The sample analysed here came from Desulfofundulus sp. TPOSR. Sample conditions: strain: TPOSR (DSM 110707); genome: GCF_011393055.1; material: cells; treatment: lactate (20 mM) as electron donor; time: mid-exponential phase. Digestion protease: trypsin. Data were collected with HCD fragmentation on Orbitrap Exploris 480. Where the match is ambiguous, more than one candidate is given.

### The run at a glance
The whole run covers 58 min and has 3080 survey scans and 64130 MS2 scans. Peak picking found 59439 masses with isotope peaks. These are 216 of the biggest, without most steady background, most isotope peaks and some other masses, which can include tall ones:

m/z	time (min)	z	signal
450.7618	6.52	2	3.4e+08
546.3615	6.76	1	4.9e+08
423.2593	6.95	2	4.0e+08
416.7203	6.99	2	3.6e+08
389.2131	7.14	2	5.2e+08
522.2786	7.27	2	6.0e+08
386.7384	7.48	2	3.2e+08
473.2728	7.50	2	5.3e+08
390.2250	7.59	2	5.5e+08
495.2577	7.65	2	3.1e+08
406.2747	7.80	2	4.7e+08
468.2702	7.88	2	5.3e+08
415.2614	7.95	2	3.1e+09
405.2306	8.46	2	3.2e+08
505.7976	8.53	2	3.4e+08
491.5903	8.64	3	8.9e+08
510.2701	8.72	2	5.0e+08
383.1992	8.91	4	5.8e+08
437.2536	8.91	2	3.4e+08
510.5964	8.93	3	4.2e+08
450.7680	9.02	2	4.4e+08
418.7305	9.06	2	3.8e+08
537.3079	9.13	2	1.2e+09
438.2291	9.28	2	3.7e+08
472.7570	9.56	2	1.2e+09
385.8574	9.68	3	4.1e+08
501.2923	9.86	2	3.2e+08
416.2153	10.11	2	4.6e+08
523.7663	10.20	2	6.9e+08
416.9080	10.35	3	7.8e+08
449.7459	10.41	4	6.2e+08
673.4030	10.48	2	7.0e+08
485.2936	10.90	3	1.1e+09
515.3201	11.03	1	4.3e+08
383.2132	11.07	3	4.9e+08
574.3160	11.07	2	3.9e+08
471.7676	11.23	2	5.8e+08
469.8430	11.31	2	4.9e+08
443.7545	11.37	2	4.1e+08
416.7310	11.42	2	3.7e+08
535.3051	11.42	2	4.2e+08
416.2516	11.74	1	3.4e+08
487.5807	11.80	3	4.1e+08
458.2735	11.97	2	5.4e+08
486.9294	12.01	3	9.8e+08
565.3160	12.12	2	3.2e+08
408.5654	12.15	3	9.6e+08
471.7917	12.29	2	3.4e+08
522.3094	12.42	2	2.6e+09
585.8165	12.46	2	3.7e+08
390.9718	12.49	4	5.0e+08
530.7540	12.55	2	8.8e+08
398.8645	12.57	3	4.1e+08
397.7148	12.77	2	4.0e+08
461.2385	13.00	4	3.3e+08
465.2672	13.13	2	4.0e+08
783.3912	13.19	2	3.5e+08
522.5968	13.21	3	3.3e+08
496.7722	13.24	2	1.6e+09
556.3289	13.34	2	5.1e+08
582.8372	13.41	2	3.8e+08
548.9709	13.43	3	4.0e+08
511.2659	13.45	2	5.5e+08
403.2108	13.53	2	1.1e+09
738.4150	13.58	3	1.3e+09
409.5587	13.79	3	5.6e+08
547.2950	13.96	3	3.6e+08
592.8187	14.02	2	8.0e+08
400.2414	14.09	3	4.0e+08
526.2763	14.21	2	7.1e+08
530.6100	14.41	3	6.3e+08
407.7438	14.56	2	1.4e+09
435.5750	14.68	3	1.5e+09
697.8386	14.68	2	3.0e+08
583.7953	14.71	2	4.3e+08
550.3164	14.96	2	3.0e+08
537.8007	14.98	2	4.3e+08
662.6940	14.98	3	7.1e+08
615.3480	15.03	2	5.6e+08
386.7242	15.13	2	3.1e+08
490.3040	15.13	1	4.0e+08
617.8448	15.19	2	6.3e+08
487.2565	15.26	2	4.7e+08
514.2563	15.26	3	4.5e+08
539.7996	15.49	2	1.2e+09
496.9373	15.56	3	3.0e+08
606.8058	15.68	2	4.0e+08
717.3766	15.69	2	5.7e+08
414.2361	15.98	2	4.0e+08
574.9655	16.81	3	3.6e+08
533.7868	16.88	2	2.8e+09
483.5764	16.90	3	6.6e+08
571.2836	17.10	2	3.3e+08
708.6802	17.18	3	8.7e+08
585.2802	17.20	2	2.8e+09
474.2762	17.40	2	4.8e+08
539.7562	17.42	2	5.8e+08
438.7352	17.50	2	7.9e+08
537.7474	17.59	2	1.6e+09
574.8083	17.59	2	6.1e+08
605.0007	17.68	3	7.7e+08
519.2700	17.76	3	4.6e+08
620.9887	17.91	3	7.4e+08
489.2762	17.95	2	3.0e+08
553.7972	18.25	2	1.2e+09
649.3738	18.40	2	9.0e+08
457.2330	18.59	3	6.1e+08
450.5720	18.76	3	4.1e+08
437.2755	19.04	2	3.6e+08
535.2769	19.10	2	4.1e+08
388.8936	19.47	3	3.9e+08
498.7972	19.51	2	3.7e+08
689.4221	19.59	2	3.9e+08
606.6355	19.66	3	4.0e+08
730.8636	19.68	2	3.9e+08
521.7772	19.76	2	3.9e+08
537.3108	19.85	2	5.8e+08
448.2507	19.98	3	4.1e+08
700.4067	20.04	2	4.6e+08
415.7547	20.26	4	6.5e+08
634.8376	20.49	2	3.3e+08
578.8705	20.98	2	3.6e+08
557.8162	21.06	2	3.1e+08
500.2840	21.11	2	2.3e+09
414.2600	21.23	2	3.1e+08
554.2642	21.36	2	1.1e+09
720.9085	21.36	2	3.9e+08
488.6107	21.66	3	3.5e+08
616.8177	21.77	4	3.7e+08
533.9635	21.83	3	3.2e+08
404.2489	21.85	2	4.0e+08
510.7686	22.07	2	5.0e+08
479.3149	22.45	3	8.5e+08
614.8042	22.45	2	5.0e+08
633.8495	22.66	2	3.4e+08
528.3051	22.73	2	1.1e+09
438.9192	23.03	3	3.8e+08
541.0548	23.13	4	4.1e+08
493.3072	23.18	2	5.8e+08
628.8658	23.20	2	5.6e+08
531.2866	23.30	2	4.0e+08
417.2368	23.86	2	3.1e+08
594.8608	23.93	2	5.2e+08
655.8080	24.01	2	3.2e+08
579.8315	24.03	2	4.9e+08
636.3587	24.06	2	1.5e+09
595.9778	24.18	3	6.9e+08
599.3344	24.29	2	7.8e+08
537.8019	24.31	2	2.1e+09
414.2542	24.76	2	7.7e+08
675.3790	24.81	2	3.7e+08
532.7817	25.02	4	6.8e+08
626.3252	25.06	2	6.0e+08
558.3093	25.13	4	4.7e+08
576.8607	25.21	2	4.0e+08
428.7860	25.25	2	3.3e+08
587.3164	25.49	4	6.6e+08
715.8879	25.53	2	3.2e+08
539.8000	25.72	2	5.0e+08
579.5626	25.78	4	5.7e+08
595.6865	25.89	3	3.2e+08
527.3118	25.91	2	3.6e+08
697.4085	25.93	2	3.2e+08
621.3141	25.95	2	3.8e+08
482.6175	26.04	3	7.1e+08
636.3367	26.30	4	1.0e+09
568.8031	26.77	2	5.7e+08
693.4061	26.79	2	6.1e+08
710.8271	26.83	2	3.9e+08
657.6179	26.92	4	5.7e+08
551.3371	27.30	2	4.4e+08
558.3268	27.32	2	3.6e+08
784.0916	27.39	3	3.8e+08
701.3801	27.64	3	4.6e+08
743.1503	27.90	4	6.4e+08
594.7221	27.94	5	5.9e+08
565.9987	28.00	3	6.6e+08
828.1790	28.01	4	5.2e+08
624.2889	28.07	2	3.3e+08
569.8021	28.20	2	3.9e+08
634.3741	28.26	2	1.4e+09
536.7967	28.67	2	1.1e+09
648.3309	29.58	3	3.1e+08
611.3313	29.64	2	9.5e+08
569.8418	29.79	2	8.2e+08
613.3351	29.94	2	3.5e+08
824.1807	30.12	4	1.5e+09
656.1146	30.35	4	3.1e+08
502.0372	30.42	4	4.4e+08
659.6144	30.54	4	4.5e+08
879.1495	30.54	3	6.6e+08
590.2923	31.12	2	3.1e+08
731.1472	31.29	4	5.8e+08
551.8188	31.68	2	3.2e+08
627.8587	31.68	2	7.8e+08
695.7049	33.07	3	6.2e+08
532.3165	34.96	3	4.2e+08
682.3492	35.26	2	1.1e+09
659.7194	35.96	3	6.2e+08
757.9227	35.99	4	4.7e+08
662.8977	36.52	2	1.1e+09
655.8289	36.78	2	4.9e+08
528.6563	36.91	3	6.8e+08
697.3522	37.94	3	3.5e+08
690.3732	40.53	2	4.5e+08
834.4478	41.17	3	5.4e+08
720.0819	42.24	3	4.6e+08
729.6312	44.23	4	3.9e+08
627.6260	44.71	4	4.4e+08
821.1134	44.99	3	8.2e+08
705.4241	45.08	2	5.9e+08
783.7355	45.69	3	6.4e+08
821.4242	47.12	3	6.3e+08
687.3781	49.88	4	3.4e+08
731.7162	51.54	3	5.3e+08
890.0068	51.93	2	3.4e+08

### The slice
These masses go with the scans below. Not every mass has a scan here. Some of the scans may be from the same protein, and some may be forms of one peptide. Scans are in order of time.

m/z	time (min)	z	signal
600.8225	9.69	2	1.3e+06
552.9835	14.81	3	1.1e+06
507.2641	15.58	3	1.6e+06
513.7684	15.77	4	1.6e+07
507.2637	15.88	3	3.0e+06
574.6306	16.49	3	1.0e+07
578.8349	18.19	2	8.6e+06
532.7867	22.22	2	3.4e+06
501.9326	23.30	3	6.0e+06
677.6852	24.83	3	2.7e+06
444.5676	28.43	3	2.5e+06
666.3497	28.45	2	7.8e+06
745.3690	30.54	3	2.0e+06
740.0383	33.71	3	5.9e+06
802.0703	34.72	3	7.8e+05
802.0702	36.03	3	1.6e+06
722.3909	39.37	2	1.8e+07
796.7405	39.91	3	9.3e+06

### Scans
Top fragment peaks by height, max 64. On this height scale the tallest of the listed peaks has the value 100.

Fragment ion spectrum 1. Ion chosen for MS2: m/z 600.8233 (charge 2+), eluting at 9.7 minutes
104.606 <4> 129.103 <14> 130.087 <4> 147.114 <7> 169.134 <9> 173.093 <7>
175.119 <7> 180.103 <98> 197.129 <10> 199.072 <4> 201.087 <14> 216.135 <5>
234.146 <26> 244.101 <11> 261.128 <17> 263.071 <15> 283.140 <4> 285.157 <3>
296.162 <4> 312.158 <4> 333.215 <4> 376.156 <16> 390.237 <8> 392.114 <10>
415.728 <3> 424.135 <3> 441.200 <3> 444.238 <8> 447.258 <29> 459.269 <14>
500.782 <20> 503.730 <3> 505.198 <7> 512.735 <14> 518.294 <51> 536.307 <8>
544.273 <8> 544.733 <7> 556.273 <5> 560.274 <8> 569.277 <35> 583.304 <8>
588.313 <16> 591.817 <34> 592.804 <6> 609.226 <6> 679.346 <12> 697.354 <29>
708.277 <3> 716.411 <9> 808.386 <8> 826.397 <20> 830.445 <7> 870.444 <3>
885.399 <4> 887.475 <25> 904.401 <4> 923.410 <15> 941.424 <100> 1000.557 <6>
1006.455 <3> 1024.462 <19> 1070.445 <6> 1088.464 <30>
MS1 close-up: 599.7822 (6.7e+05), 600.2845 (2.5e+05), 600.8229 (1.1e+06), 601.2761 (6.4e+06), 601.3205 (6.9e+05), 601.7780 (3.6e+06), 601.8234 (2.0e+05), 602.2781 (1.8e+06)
Fragment ions: 173.093 a2; 175.119 y1; 201.087 b2; 285.157 internal LGN; 296.162 b3-H2O; 415.728 y7++; 444.238 y8++; 459.269 y4; 500.782 y9++; 536.307 y10++; 588.313 y5; 591.817 prec-H2O++; 716.411 y6; 830.445 y7; 870.444 y8-NH3; 887.475 y8; 1000.557 y9
Peptide matches:
  EALGNKEGINR, probability 99%
Protein: Imidazoleglycerol-phosphate dehydratase (hisB, A0A1M6IUN1, Desulfofundulus thermosubterraneus)

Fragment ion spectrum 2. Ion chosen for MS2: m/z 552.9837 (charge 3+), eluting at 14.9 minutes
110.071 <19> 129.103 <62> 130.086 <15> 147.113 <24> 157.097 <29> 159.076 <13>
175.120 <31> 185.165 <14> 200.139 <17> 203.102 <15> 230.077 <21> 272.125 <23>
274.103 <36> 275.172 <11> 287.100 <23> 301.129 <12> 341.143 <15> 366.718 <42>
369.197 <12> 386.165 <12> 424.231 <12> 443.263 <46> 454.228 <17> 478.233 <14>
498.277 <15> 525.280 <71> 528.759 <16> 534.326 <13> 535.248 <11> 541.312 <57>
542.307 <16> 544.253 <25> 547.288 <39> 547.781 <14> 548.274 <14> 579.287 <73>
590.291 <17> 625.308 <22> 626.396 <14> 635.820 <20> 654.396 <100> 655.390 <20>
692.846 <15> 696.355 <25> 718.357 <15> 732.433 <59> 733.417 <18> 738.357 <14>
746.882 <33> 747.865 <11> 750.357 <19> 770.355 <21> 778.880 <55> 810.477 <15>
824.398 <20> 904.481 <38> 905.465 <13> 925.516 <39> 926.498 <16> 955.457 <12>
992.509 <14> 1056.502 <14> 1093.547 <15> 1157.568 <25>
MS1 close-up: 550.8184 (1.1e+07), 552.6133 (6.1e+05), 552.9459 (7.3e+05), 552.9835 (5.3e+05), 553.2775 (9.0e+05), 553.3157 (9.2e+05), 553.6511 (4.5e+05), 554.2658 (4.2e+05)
Fragment ions: 129.103 y1-H2O; 130.086 y1-NH3; 147.113 y1; 366.718 y7++; 424.231 y8++; 534.326 y5; 541.312 b5; 654.396 b6; 732.433 y7; 810.477 b8; 904.481 y9; 925.516 b9
Peptide matches:
  DRVVAIVGDPTTGKTK, probability 90%
Protein: Branched-chain amino acid transport system substrate-binding protein (SAMN02745219_00112, A0A1M6ADM6, Desulfofundulus thermosubterraneus)
Looks chimeric with: VGDNITTDHIM(ox)PAGAK/3 at m/z 552.61, with 157.097 b2; 272.125 b3; 275.172 y3; 443.263 y5; 1157.568 y11

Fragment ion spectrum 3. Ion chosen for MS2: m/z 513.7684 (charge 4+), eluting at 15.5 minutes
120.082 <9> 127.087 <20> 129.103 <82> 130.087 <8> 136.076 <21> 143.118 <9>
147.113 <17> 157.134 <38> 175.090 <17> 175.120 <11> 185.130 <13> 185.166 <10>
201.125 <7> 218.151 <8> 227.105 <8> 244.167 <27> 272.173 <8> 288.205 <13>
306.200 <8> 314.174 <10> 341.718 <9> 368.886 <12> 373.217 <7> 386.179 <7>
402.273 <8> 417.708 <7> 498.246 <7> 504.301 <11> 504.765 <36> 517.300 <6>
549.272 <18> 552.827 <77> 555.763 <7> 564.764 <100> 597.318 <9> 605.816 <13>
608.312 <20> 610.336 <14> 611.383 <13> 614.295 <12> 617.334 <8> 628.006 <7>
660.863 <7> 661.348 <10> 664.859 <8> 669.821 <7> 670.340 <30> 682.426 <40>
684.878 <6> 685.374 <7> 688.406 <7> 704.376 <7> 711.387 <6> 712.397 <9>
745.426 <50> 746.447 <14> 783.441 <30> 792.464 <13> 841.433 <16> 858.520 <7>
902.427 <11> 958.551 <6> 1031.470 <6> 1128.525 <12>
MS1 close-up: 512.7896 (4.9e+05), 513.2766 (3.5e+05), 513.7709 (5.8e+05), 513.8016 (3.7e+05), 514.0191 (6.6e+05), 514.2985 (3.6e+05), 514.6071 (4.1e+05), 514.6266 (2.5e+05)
Fragment ions: 120.082 F immonium; 129.103 y1-H2O; 130.087 y1-NH3; 147.113 y1; 175.090 a2; 201.125 y2-NH3; 218.151 y2; 368.886 y10+++; 402.273 y4; 504.301 y9++; 517.300 y5; 552.827 y10++; 610.336 y11++; 617.334 y17+++; 660.863 y12++; 704.376 y13++; 792.464 y7
Peptide matches:
  AMKEANSTDPSKFKDALAK, probability 99%
Protein: a variant or close relative of Branched-chain amino acid transport system substrate-binding protein (SAMN02745219_00112, A0A1M6ADM6, Desulfofundulus thermosubterraneus)
Looks chimeric with: AIEVPEEDEEKPR/3 at m/z 514.26, with 175.120 y1; 185.130 b2; 272.173 y2; 314.174 b3; 902.427 y7; 1031.470 y8; 1128.525 y9

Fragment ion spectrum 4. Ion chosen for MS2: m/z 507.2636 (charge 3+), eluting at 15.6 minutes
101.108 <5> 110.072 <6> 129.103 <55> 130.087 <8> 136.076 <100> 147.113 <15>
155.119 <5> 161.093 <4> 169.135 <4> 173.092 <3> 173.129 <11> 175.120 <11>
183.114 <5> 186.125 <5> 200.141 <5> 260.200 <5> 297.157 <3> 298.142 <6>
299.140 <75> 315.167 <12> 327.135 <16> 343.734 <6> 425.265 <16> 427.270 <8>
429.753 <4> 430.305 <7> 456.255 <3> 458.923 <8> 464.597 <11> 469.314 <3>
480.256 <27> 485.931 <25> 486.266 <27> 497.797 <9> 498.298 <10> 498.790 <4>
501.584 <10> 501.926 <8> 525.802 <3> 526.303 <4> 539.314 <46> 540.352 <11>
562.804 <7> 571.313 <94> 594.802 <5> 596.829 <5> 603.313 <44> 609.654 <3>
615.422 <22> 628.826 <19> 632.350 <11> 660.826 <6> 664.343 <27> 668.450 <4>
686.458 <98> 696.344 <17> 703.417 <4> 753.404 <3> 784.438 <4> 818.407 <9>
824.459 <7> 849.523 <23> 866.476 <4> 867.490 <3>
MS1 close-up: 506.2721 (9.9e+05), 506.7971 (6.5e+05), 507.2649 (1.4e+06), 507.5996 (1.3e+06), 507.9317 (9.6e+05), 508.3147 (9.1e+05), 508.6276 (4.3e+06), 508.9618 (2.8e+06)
Fragment ions: 101.108 a1; 175.120 y1; 183.114 b2-NH3; 200.141 b2; 297.157 b3-H2O; 298.142 b3-NH3; 315.167 b3; 485.931 prec-CH4SO+++; 486.266 prec-CH4SO+++ M+1; 501.584 prec-NH3+++; 571.313 y10-CH4SO++; 594.802 y10-NH3++; 603.313 y10++; 628.826 y11-CH4SO++; 660.826 y11++; 664.343 y12-CH4SO++; 696.344 y12++
Peptide matches:
  KADPGELM(ox)M(ox)ALRR, probability 90%
Protein: Quinone-modifying oxidoreductase subunit QmoC (SAMN02745219_03062, A0A1M6L5C9, Desulfofundulus thermosubterraneus)

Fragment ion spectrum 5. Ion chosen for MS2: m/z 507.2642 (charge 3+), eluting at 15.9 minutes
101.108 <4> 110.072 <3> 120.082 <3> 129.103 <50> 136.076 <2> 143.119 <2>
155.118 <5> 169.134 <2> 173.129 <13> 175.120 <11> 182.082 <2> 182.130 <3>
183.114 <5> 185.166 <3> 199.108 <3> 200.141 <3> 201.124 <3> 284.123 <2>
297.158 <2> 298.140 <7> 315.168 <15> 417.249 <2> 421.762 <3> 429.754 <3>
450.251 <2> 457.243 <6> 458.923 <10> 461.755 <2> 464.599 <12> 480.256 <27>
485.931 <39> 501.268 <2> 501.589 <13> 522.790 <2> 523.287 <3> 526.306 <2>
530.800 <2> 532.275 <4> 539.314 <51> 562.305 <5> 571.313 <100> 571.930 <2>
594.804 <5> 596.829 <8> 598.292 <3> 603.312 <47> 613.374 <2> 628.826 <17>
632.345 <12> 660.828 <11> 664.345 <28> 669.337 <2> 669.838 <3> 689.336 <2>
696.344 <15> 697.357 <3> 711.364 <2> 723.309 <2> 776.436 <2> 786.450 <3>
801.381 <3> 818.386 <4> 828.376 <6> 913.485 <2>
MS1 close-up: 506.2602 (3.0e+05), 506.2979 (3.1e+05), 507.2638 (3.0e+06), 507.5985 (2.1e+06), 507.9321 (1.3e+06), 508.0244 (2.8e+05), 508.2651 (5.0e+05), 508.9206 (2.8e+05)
The same precursor as scan 4 and at about the same time. Recurring here: scan 4's b2, b3, y1, y10++, y11++ and y12++.
Fragment ions: 101.108 a1; 175.120 y1; 182.130 b2-H2O; 183.114 b2-NH3; 200.141 b2; 284.123 internal ADP; 297.158 b3-H2O; 298.140 b3-NH3; 315.168 b3; 429.754 y7-CH4SO++; 461.755 y7++; 485.931 prec-CH4SO+++; 501.268 prec-H2O+++; 501.589 prec-NH3+++; 571.313 y10-CH4SO++; 594.804 y10-NH3++; 598.292 b6; 603.312 y10++; 628.826 y11-CH4SO++; 660.828 y11++; 664.345 y12-CH4SO++; 696.344 y12++; 711.364 b7
Peptide matches:
  KADPGELM(ox)M(ox)ALRR, probability 99%
Protein: Quinone-modifying oxidoreductase subunit QmoC (SAMN02745219_03062, A0A1M6L5C9, Desulfofundulus thermosubterraneus)

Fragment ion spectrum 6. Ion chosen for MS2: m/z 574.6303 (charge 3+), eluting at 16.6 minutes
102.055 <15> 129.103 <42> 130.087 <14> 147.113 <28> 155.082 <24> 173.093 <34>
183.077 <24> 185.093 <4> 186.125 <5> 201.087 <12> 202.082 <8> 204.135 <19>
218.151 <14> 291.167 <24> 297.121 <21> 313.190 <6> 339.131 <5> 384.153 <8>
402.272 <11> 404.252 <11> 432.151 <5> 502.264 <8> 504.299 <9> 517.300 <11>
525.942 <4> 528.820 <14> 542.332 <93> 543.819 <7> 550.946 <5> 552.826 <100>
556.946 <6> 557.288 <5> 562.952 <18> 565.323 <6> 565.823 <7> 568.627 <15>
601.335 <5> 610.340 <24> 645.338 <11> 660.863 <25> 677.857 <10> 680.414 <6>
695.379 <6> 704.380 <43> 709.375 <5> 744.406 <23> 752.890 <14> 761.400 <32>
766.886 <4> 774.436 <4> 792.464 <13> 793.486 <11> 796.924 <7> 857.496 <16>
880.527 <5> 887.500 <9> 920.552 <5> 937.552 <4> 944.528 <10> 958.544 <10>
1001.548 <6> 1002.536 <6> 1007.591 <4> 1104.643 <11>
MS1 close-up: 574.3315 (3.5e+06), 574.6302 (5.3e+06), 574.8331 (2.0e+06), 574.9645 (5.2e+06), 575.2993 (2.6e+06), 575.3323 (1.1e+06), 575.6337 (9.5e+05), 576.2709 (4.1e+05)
Relative to scan 3, this peptide measures about 330.18 Da lighter. The peaks in common include scan 3's y4, y5, y7, y9++, y10++, y11++, y12++ and y13++.
Fragment ions: 102.055 a1; 129.103 y1-H2O; 130.087 y1-NH3; 147.113 y1; 173.093 a2; 183.077 b2-H2O; 185.093 internal PS; 201.087 b2; 202.082 internal NS; 218.151 y2; 297.121 b3-H2O; 313.190 internal PSK; 384.153 b4-H2O; 402.272 y4; 504.299 y9++; 517.300 y5; 543.819 y10-H2O++; 552.826 y10++; 568.627 prec-H2O+++; 601.335 y11-H2O++; 610.340 y11++; 660.863 y12++; 695.379 y13-H2O++; 704.380 y13++; 752.890 y14-NH3++; 761.400 y14++; 792.464 y7; 796.924 y15++; 920.552 y8; 1007.591 y9; 1104.643 y10
Peptide matches:
  EANSTDPSKFKDALAK, probability 99%
Protein: a variant or close relative of Branched-chain amino acid transport system substrate-binding protein (SAMN02745219_00112, A0A1M6ADM6, Desulfofundulus thermosubterraneus)
Looks chimeric with: M(ox)RELVVLSGK/2 at m/z 574.33, with 204.135 y2; 291.167 y3; 404.252 y4; 645.338 b5; 744.406 b6; 857.496 b7; 944.528 b8; 1001.548 b9

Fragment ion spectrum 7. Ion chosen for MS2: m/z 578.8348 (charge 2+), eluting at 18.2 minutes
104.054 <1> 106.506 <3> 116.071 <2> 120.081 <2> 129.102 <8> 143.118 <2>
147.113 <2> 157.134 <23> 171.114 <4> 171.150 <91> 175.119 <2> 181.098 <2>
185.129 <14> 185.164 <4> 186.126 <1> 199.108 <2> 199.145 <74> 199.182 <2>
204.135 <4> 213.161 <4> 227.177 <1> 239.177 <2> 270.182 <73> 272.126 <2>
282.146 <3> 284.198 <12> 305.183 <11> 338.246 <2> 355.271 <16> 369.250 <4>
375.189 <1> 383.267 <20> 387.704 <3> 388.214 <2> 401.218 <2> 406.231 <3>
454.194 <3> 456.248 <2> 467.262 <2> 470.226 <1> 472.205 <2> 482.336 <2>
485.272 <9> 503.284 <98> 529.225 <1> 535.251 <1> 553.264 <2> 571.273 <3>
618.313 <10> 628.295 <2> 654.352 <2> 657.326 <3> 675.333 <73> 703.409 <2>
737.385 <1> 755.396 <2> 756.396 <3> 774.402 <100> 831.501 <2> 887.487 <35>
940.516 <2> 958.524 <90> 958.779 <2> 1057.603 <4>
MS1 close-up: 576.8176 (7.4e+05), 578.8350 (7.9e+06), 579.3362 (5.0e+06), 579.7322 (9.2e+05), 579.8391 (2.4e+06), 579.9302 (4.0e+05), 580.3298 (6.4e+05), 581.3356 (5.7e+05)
Fragment ions: 129.102 y1-H2O; 143.118 internal VA-CO; 147.113 y1; 157.134 internal AI-CO; 171.114 internal VA; 171.150 a2; 181.098 internal PT-H2O; 185.129 internal AI; 185.164 internal IV-CO; 186.126 y2-H2O; 199.108 internal PT; 199.145 b2; 204.135 y2; 213.161 internal IV; 270.182 b3; 272.126 internal VGD; 284.198 internal VAI; 305.183 y3; 355.271 a4; 383.267 b4; 387.704 y8++; 406.231 y4; 482.336 b5; 485.272 y5-H2O; 503.284 y5; 618.313 y6; 657.326 y7-H2O; 675.333 y7; 756.396 y8-H2O; 774.402 y8; 887.487 y9; 940.516 y10-H2O; 958.524 y10
Peptide matches:
  VVAIVGDPTTGK, probability 99%
Protein: Branched-chain amino acid transport system substrate-binding protein (SAMN02745219_00112, A0A1M6ADM6, Desulfofundulus thermosubterraneus)

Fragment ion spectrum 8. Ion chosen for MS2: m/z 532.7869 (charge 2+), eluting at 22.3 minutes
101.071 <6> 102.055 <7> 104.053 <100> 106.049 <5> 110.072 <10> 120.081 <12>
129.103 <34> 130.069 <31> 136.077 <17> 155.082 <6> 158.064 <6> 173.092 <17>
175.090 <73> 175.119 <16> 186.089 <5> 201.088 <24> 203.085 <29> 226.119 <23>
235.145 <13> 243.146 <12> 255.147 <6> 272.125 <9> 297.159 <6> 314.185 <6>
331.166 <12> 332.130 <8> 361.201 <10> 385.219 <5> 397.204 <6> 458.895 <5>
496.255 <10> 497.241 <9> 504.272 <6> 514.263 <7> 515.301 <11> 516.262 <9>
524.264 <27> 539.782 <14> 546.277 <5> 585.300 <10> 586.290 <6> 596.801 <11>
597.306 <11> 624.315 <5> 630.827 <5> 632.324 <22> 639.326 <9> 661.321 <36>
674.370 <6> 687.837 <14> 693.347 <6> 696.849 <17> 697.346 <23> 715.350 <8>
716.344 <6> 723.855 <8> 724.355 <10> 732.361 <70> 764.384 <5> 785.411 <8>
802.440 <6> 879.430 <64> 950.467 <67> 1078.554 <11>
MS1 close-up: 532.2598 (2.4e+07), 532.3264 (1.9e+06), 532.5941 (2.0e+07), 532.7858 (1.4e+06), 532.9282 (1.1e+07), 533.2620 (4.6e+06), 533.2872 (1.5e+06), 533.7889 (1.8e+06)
Fragment ions: 101.071 Q immonium; 102.055 E immonium; 129.103 y1-H2O; 136.077 Y immonium; 235.145 a2; 504.272 b4; 524.264 prec-NH3++; 674.370 y6; 785.411 b7-H2O; 802.440 y7
Peptide matches:
  YVQLGLEDK, probability 90%
Protein: Quinone-modifying oxidoreductase subunit QmoC (SAMN02745219_03062, A0A1M6L5C9, Desulfofundulus thermosubterraneus)
Looks chimeric with: MAEANKAFAHYRW/3 at m/z 532.26, with 203.085 b2; 332.130 b3; 361.201 y2; 661.321 y4; 716.344 b7; 732.361 y5; 879.430 y6; 950.467 y7; 1078.554 y8

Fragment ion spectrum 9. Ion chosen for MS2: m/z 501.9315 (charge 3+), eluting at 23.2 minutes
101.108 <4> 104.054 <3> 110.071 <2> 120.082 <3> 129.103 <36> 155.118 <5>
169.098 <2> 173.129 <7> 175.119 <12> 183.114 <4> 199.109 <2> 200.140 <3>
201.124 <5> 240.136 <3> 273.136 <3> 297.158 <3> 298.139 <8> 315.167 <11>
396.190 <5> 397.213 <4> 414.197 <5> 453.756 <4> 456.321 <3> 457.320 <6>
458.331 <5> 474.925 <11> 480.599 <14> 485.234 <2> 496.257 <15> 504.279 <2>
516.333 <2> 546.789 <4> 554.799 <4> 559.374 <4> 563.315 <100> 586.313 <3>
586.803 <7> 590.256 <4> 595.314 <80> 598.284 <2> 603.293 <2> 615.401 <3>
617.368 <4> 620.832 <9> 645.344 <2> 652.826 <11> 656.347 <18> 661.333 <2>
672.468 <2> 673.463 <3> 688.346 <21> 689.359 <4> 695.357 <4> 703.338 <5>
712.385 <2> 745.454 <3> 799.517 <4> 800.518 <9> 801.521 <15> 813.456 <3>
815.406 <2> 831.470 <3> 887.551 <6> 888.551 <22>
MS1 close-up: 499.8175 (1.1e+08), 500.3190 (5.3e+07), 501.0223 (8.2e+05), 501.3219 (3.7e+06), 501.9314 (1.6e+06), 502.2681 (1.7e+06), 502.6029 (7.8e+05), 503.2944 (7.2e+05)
Against scan 4, this peptide measures about 16.00 Da lighter. The peaks in common include that scan's b2, b3 and y1. Moved by the same mass, divided by the ion's charge: that scan's y10++ to 595.314, y11++ to 652.826, y12++ to 688.346.
Fragment ions: 101.108 a1; 104.054 M immonium; 175.119 y1; 183.114 b2-NH3; 200.140 b2; 297.158 b3-H2O; 298.139 b3-NH3; 315.167 b3; 397.213 y6++; 453.756 y7++; 480.599 prec-CH4SO+++; 496.257 prec-NH3+++; 546.789 y9++; 563.315 y10-CH4SO++; 586.313 y10-H2O++; 586.803 y10-NH3++; 595.314 y10++; 598.284 b6; 620.832 y11-CH4SO++; 652.826 y11++; 656.347 y12-CH4SO++; 688.346 y12++
Peptide matches:
  KADPGELMM(ox)ALRR, probability 75%
  KADPGELM(ox)MALRR, probability 25%
Protein: Quinone-modifying oxidoreductase subunit QmoC (SAMN02745219_03062, A0A1M6L5C9, Desulfofundulus thermosubterraneus)

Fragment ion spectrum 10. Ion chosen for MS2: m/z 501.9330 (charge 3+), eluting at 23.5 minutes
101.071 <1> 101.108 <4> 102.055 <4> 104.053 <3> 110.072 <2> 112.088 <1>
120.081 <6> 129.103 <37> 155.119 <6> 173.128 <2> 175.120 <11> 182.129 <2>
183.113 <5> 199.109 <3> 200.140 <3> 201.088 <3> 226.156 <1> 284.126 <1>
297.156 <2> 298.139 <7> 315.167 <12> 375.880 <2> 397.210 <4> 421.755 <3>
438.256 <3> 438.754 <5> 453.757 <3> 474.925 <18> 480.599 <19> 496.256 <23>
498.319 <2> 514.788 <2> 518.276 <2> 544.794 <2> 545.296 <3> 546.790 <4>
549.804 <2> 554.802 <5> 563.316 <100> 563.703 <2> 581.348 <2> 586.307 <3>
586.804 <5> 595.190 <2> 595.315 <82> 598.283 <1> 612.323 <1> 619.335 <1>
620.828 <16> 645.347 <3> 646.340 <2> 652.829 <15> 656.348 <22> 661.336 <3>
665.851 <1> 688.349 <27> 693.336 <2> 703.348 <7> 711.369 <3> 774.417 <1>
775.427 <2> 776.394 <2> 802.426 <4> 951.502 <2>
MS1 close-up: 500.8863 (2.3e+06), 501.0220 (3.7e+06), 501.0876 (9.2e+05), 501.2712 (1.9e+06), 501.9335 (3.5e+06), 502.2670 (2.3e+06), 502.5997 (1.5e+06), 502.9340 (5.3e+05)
Compared with scan 4, this peptide measures about 15.99 Da lighter. The peaks in common include scan 4's b2, b3 and y1. Shifted by that mass, divided by the ion's charge: that scan's y10++ to 595.315, y11++ to 652.829, y12++ to 688.349.
Fragment ions: 101.108 a1; 102.055 E immonium; 104.053 M immonium; 112.088 R-NH3 immonium; 175.120 y1; 182.129 b2-H2O; 183.113 b2-NH3; 200.140 b2; 284.126 internal ADP; 297.156 b3-H2O; 298.139 b3-NH3; 315.167 b3; 397.210 y6++; 421.755 y7-CH4SO++; 453.757 y7++; 480.599 prec-CH4SO+++; 496.256 prec-NH3+++; 498.319 y4-NH3; 514.788 y9-CH4SO++; 518.276 y8++; 546.790 y9++; 563.316 y10-CH4SO++; 586.307 y10-H2O++; 586.804 y10-NH3++; 595.315 y10++; 598.283 b6; 620.828 y11-CH4SO++; 645.347 y5-NH3; 652.829 y11++; 656.348 y12-CH4SO++; 688.349 y12++; 711.369 b7; 776.394 y6-NH3
Peptide matches:
  KADPGELMM(ox)ALRR, probability 80%
  KADPGELM(ox)MALRR, probability 20%
Protein: Quinone-modifying oxidoreductase subunit QmoC (SAMN02745219_03062, A0A1M6L5C9, Desulfofundulus thermosubterraneus)

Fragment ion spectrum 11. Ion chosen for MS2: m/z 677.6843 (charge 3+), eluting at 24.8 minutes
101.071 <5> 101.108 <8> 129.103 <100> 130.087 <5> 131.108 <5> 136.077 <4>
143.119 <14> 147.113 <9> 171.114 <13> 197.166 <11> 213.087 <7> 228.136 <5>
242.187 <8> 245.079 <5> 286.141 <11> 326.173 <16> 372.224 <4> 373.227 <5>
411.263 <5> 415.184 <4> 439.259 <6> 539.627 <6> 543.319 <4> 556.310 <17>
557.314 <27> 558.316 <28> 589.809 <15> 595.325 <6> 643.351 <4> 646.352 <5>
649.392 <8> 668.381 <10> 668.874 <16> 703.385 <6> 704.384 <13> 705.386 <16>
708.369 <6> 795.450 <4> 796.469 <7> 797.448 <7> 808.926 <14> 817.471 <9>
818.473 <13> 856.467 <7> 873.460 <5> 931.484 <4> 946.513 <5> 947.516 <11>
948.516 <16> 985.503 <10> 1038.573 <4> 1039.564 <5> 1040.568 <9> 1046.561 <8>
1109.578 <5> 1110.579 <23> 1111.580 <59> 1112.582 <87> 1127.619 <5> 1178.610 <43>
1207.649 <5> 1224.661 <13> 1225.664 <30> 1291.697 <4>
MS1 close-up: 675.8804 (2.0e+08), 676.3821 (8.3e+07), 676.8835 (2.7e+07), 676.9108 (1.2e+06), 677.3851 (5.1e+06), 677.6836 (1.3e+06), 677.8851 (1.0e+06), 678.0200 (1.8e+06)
Fragment ions: 101.071 Q immonium; 101.108 K immonium; 129.103 y1-H2O; 130.087 y1-NH3; 136.077 Y immonium; 143.119 a2; 147.113 y1; 171.114 b2; 286.141 b3; 415.184 b4; 589.809 y10++; 646.352 y11++; 873.460 y15++; 1178.610 y10; 1291.697 y11
Peptide matches:
  VAN(deam)EPDLLPEASYKEQVK, probability 90%
Protein: Pyrimidine-nucleoside phosphorylase (SAMN02745219_02242, A0A1M6I886, Desulfofundulus thermosubterraneus)

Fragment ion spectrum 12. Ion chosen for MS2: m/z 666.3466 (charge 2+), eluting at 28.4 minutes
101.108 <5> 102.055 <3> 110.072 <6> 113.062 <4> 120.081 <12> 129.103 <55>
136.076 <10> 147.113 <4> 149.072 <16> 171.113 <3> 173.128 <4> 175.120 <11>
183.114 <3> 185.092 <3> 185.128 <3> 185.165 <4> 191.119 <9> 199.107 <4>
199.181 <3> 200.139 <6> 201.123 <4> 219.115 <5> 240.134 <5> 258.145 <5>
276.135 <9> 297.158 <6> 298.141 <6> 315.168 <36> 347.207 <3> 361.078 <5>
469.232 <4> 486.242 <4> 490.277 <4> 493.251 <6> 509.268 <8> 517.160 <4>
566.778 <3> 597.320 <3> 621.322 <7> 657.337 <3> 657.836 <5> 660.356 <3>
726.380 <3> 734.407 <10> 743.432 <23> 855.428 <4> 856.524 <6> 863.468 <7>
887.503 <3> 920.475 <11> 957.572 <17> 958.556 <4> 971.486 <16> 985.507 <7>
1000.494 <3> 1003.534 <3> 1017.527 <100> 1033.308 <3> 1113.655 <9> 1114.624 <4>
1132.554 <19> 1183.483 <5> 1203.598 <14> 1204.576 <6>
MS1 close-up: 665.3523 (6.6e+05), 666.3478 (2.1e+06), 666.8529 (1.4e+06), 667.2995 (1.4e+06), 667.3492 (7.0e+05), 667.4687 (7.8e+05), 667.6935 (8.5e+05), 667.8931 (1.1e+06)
Relative to scan 4, the neutral mass is about 188.09 Da lighter. The peaks in common include that scan's b2, b3 and y1. Shifted by that mass, divided by the ion's charge: that scan's y10++ to 509.268 (y9++ here), y11++ to 566.778 (y10++ here).
Fragment ions: 101.108 a1; 102.055 E immonium; 175.120 y1; 183.114 b2-NH3; 185.128 internal AL; 200.139 b2; 297.158 b3-H2O; 298.141 b3-NH3; 315.168 b3; 490.277 y4; 509.268 y9++; 566.778 y10++; 621.322 y5; 657.337 prec-H2O++; 657.836 prec-NH3++; 734.407 y6; 920.475 y8; 1000.494 y9-NH3; 1017.527 y9; 1132.554 y10; 1203.598 y11
Peptide matches:
  KADPGELMMALR, probability 99%
Protein: Quinone-modifying oxidoreductase subunit QmoC (SAMN02745219_03062, A0A1M6L5C9, Desulfofundulus thermosubterraneus)

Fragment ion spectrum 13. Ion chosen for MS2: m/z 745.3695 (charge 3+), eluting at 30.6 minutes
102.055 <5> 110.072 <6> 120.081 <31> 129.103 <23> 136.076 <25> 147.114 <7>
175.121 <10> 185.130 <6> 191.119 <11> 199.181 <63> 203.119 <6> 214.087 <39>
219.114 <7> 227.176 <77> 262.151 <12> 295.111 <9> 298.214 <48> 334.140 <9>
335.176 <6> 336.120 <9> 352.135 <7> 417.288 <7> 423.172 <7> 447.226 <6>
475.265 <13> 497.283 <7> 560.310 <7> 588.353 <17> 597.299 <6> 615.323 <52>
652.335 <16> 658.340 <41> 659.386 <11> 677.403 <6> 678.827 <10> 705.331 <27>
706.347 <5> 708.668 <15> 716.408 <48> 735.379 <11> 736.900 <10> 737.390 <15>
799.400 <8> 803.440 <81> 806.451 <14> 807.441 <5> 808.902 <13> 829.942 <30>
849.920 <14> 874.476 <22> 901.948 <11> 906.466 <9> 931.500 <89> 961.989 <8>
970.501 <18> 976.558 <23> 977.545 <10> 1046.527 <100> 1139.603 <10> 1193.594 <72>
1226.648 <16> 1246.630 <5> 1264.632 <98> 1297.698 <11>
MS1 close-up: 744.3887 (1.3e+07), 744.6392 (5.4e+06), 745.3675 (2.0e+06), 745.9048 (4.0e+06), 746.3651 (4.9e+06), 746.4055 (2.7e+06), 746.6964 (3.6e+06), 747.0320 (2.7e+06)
Fragment ions: 102.055 E immonium; 120.081 F immonium; 129.103 y1-H2O; 136.076 Y immonium; 147.114 y1; 295.111 b2; 335.176 y3; 352.135 b3; 423.172 b4; 659.386 y6-H2O; 677.403 y6; 799.400 y15++; 806.451 y7; 849.920 y16++; 906.466 y17++; 961.989 y19-NH3++; 970.501 y19++; 976.558 y9; 1139.603 y10; 1226.648 y11; 1297.698 y12
Peptide matches:
  FM(ox)GALTGNEASYGIETLKGMK, probability 99%
Protein: Branched-chain amino acid transport system substrate-binding protein (SAMN02745219_00112, A0A1M6ADM6, Desulfofundulus thermosubterraneus)

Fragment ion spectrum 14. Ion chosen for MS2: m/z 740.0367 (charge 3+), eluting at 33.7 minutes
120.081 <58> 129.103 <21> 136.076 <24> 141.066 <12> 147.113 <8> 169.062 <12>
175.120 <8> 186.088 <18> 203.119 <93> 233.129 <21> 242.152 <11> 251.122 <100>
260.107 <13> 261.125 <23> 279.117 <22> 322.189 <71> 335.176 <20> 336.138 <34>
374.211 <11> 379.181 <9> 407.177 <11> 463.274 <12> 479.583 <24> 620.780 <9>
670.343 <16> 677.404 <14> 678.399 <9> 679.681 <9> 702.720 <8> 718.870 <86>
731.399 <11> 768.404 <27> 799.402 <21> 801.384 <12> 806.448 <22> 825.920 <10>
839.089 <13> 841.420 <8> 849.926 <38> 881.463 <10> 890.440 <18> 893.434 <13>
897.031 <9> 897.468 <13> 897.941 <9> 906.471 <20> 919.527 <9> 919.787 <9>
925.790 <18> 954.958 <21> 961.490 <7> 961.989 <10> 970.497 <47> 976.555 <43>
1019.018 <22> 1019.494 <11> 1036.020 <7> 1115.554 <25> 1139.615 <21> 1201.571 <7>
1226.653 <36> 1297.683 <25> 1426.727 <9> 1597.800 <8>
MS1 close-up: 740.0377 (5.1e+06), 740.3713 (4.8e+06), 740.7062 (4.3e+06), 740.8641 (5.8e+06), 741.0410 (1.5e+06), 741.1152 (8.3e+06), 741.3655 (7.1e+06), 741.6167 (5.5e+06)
Compared with scan 13, the neutral mass is about 16.00 Da lighter. Recurring here: that scan's y9, y10, y11, y12, y15++, y16++, y17++ and y19++. Shifted by that mass: that scan's b2 to 279.117, b3 to 336.138, b4 to 407.177.
Fragment ions: 120.081 F immonium; 129.103 y1-H2O; 136.076 Y immonium; 147.113 y1; 242.152 internal GAL; 251.122 a2; 260.107 internal MGA; 261.125 y2-NH3; 279.117 b2; 335.176 y3; 336.138 b3; 379.181 a4; 407.177 b4; 463.274 y4; 677.404 y6; 799.402 y15++; 806.448 y7; 841.420 y16-NH3++; 849.926 y16++; 897.468 y17-H2O++; 906.471 y17++; 919.527 y8; 961.490 y19-H2O++; 961.989 y19-NH3++; 970.497 y19++; 976.555 y9; 1036.020 y20++; 1139.615 y10; 1226.653 y11; 1297.683 y12; 1426.727 y13; 1597.800 y15
Peptide matches:
  FMGALTGNEASYGIETLKGMK, probability 99%
Protein: Branched-chain amino acid transport system substrate-binding protein (SAMN02745219_00112, A0A1M6ADM6, Desulfofundulus thermosubterraneus)

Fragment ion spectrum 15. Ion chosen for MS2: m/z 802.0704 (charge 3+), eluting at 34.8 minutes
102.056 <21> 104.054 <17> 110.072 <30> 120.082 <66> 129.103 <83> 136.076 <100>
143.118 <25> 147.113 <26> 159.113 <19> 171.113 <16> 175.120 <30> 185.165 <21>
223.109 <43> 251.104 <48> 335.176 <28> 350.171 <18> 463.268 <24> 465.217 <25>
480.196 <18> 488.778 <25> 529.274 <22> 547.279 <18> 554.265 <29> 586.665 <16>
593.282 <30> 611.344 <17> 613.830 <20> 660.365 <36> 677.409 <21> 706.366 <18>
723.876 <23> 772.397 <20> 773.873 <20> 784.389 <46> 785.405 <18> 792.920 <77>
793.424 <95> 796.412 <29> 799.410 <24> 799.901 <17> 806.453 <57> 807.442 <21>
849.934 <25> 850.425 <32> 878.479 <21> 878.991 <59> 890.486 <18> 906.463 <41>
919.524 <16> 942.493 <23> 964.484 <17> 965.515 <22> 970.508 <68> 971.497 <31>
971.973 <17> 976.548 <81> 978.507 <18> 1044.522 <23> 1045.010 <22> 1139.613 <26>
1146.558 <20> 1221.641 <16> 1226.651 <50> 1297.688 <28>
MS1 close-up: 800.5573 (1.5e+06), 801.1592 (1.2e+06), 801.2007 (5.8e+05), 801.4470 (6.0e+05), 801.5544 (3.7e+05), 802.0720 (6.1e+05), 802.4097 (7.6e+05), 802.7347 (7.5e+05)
Relative to scan 13, the neutral mass is about 170.10 Da heavier. The peaks in common include that scan's y9, y10, y11, y12, y15++, y16++, y17++ and y19++. Moved by the same mass: that scan's b2 to 465.217 (b4 here), b4 to 593.282 (b6 here).
Fragment ions: 102.056 E immonium; 104.054 M immonium; 120.082 F immonium; 129.103 y1-H2O; 136.076 Y immonium; 143.118 a2; 147.113 y1; 171.113 b2; 223.109 internal SY-CO; 251.104 internal SY; 335.176 y3; 463.268 y4; 465.217 b4; 488.778 y9++; 593.282 b6; 613.830 y11++; 660.365 y6-NH3; 677.409 y6; 706.366 b7; 799.410 y15++; 806.453 y7; 849.934 y16++; 906.463 y17++; 919.524 y8; 970.508 y19++; 976.548 y9; 1139.613 y10; 1226.651 y11; 1297.688 y12
Peptide matches:
  IGFM(ox)GALTGNEASYGIETLKGMK, probability 99%
Protein: Branched-chain amino acid transport system substrate-binding protein (SAMN02745219_00112, A0A1M6ADM6, Desulfofundulus thermosubterraneus)

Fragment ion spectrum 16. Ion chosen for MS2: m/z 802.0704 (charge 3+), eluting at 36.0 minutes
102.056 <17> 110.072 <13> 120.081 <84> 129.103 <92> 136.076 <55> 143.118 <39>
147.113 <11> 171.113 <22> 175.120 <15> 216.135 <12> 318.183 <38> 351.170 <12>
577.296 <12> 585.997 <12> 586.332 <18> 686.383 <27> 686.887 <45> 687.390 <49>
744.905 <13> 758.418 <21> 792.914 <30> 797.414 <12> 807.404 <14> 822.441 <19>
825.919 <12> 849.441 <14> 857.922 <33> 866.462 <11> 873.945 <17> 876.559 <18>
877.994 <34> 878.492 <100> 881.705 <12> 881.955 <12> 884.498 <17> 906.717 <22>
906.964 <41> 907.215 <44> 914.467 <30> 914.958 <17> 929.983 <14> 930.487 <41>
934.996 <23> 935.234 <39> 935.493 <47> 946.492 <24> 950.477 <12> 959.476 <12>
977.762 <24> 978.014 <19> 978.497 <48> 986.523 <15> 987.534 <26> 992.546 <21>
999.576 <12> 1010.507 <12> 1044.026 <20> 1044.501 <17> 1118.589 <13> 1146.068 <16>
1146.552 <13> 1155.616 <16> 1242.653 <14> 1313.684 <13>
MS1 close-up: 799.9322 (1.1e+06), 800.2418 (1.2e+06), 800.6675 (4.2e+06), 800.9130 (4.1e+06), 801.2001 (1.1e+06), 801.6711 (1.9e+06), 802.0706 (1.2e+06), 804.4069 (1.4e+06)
Fragment ions: 102.056 E immonium; 120.081 F immonium; 129.103 y1-H2O; 136.076 Y immonium; 143.118 a2; 147.113 y1; 171.113 b2; 318.183 b3; 351.170 y3; 807.404 y15++; 822.441 y7; 857.922 y16++; 914.467 y17++; 946.492 y19-CH4SO++; 978.497 y19++; 992.546 y9; 1044.026 y20++; 1146.068 y22++; 1155.616 y10; 1242.653 y11; 1313.684 y12
Peptide matches:
  IGFMGALTGNEASYGIETLKGM(ox)K, probability 99%
Protein: Branched-chain amino acid transport system substrate-binding protein (SAMN02745219_00112, A0A1M6ADM6, Desulfofundulus thermosubterraneus)

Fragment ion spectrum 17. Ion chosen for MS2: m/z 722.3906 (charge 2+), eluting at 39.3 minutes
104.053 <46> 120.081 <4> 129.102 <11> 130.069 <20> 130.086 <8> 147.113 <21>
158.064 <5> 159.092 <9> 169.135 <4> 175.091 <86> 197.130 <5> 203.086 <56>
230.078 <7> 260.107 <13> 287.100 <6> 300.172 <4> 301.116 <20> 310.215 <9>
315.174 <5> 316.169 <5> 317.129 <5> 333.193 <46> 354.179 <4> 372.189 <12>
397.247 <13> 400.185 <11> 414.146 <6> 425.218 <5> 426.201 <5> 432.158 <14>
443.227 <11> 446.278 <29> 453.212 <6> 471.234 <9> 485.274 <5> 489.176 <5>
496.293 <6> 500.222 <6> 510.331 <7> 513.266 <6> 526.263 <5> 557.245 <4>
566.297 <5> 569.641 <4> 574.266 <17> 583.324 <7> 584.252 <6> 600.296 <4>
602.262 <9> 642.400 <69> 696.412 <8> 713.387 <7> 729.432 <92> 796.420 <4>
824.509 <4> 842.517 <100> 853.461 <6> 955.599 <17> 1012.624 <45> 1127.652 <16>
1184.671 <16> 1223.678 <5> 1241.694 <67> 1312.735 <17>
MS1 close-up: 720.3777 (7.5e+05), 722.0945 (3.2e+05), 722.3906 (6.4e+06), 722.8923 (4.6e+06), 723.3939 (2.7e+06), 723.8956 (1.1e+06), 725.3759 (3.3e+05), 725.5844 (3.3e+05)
Fragment ions: 104.053 M immonium; 129.102 y1-H2O; 130.086 y1-NH3; 147.113 y1; 159.092 W immonium; 169.135 internal PV-CO; 175.091 a2; 197.130 internal PV; 203.086 b2; 230.078 internal GGD; 260.107 b3; 287.100 internal GGDG; 300.172 internal LW; 301.116 internal AGGD; 310.215 internal PVL; 316.169 y2-NH3; 317.129 b4; 333.193 y2; 397.247 internal LSPV; 414.146 b5-H2O; 432.158 b5; 446.278 y3; 489.176 b6; 496.293 internal PVLW; 574.266 a7; 584.252 b7-H2O; 602.262 b7; 642.400 y5; 713.387 prec-H2O++; 729.432 y6; 824.509 y7-H2O; 842.517 y7; 955.599 y8; 1012.624 y9; 1127.652 y10; 1184.671 y11; 1223.678 y12-H2O; 1241.694 y12; 1312.735 y13
Peptide matches:
  MAGGDGLLSPVLWK, probability 99%
Protein: Branched-chain amino acid transport system substrate-binding protein (SAMN02745219_00112, A0A1M6ADM6, Desulfofundulus thermosubterraneus)

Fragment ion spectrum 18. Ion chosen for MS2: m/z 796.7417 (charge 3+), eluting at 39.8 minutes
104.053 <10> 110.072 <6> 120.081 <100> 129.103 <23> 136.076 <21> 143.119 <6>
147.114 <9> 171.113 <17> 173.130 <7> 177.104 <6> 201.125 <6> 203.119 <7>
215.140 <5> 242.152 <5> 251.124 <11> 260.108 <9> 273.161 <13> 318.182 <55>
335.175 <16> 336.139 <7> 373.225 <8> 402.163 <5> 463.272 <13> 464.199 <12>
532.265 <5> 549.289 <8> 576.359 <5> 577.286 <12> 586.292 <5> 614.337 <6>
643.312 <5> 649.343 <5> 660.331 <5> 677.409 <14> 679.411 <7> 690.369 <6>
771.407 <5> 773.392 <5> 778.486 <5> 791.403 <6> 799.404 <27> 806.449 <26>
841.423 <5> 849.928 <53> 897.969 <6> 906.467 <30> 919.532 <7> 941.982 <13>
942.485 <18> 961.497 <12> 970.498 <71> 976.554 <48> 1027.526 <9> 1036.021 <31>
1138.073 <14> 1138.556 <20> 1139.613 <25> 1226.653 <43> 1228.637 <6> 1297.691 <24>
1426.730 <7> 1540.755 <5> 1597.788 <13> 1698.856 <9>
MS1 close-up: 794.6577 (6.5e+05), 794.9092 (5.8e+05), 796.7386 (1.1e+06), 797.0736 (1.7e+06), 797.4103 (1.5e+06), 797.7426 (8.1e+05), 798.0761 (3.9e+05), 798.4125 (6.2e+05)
Relative to scan 15, this peptide measures about 15.99 Da lighter. Recurring here: that scan's y9, y10, y11, y12, y15++, y16++, y17++ and y19++. Moved by the same mass: scan 15's b6 to 577.286, b7 to 690.369.
Fragment ions: 104.053 M immonium; 120.081 F immonium; 129.103 y1-H2O; 136.076 Y immonium; 143.119 a2; 147.114 y1; 171.113 b2; 215.140 internal LT; 242.152 internal GAL; 260.108 internal MGA; 318.182 b3; 335.175 y3; 336.139 internal GFM; 402.163 internal TGNE; 463.272 y4; 549.289 a6; 576.359 y5; 577.286 b6; 649.343 y12++; 677.409 y6; 690.369 b7; 799.404 y15++; 806.449 y7; 841.423 y16-NH3++; 849.928 y16++; 906.467 y17++; 919.532 y8; 941.982 y18++; 942.485 y18++ M+1; 961.497 y19-H2O++; 970.498 y19++; 976.554 y9; 1027.526 b20++; 1036.021 y20++; 1138.073 y22++; 1139.613 y10; 1226.653 y11; 1297.691 y12; 1426.730 y13; 1597.788 y15; 1698.856 y16
Peptide matches:
  IGFMGALTGNEASYGIETLKGMK, probability 99%
Protein: Branched-chain amino acid transport system substrate-binding protein (SAMN02745219_00112, A0A1M6ADM6, Desulfofundulus thermosubterraneus)

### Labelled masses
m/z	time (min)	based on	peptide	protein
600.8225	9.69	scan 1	EALGNKEGINR	hisB
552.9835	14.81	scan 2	DRVVAIVGDPTTGKTK	Branched-chain amino acid transport system substrate-binding protein (A0A1M6ADM6)
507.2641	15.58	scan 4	KADPGELM(ox)M(ox)ALRR	Quinone-modifying oxidoreductase subunit QmoC (A0A1M6L5C9)
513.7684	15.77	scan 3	AMKEANSTDPSKFKDALAK	a variant or close relative of Branched-chain amino acid transport system substrate-binding protein (A0A1M6ADM6)
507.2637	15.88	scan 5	KADPGELM(ox)M(ox)ALRR	Quinone-modifying oxidoreductase subunit QmoC (A0A1M6L5C9)
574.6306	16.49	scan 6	EANSTDPSKFKDALAK	a variant or close relative of Branched-chain amino acid transport system substrate-binding protein (A0A1M6ADM6)
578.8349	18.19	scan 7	VVAIVGDPTTGK	Branched-chain amino acid transport system substrate-binding protein (A0A1M6ADM6)
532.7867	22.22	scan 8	YVQLGLEDK	Quinone-modifying oxidoreductase subunit QmoC (A0A1M6L5C9)
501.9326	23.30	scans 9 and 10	KADPGELMM(ox)ALRR (site uncertain)	Quinone-modifying oxidoreductase subunit QmoC (A0A1M6L5C9)
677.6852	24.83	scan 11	VAN(deam)EPDLLPEASYKEQVK	Pyrimidine-nucleoside phosphorylase (A0A1M6I886)
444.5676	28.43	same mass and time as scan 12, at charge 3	KADPGELMMALR	Quinone-modifying oxidoreductase subunit QmoC (A0A1M6L5C9)
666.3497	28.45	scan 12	KADPGELMMALR	Quinone-modifying oxidoreductase subunit QmoC (A0A1M6L5C9)
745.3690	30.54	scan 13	FM(ox)GALTGNEASYGIETLKGMK	Branched-chain amino acid transport system substrate-binding protein (A0A1M6ADM6)
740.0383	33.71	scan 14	FMGALTGNEASYGIETLKGMK	Branched-chain amino acid transport system substrate-binding protein (A0A1M6ADM6)
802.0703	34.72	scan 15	IGFM(ox)GALTGNEASYGIETLKGMK	Branched-chain amino acid transport system substrate-binding protein (A0A1M6ADM6)
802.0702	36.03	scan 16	IGFMGALTGNEASYGIETLKGM(ox)K	Branched-chain amino acid transport system substrate-binding protein (A0A1M6ADM6)
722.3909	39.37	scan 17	MAGGDGLLSPVLWK	Branched-chain amino acid transport system substrate-binding protein (A0A1M6ADM6)
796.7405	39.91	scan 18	IGFMGALTGNEASYGIETLKGMK	Branched-chain amino acid transport system substrate-binding protein (A0A1M6ADM6)

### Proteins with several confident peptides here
- Scans 2, 3, 6, 7, 13, 14, 15, 16, 17 and 18: 7 peptides of Branched-chain amino acid transport system substrate-binding protein (SAMN02745219_00112, A0A1M6ADM6, Desulfofundulus thermosubterraneus) or of its close relatives.
- Scans 4, 5, 8, 9, 10 and 12: 3 peptides of Quinone-modifying oxidoreductase subunit QmoC (SAMN02745219_03062, A0A1M6L5C9, Desulfofundulus thermosubterraneus). These scans cover residues 49-57 and 80-92 of its 381 residues.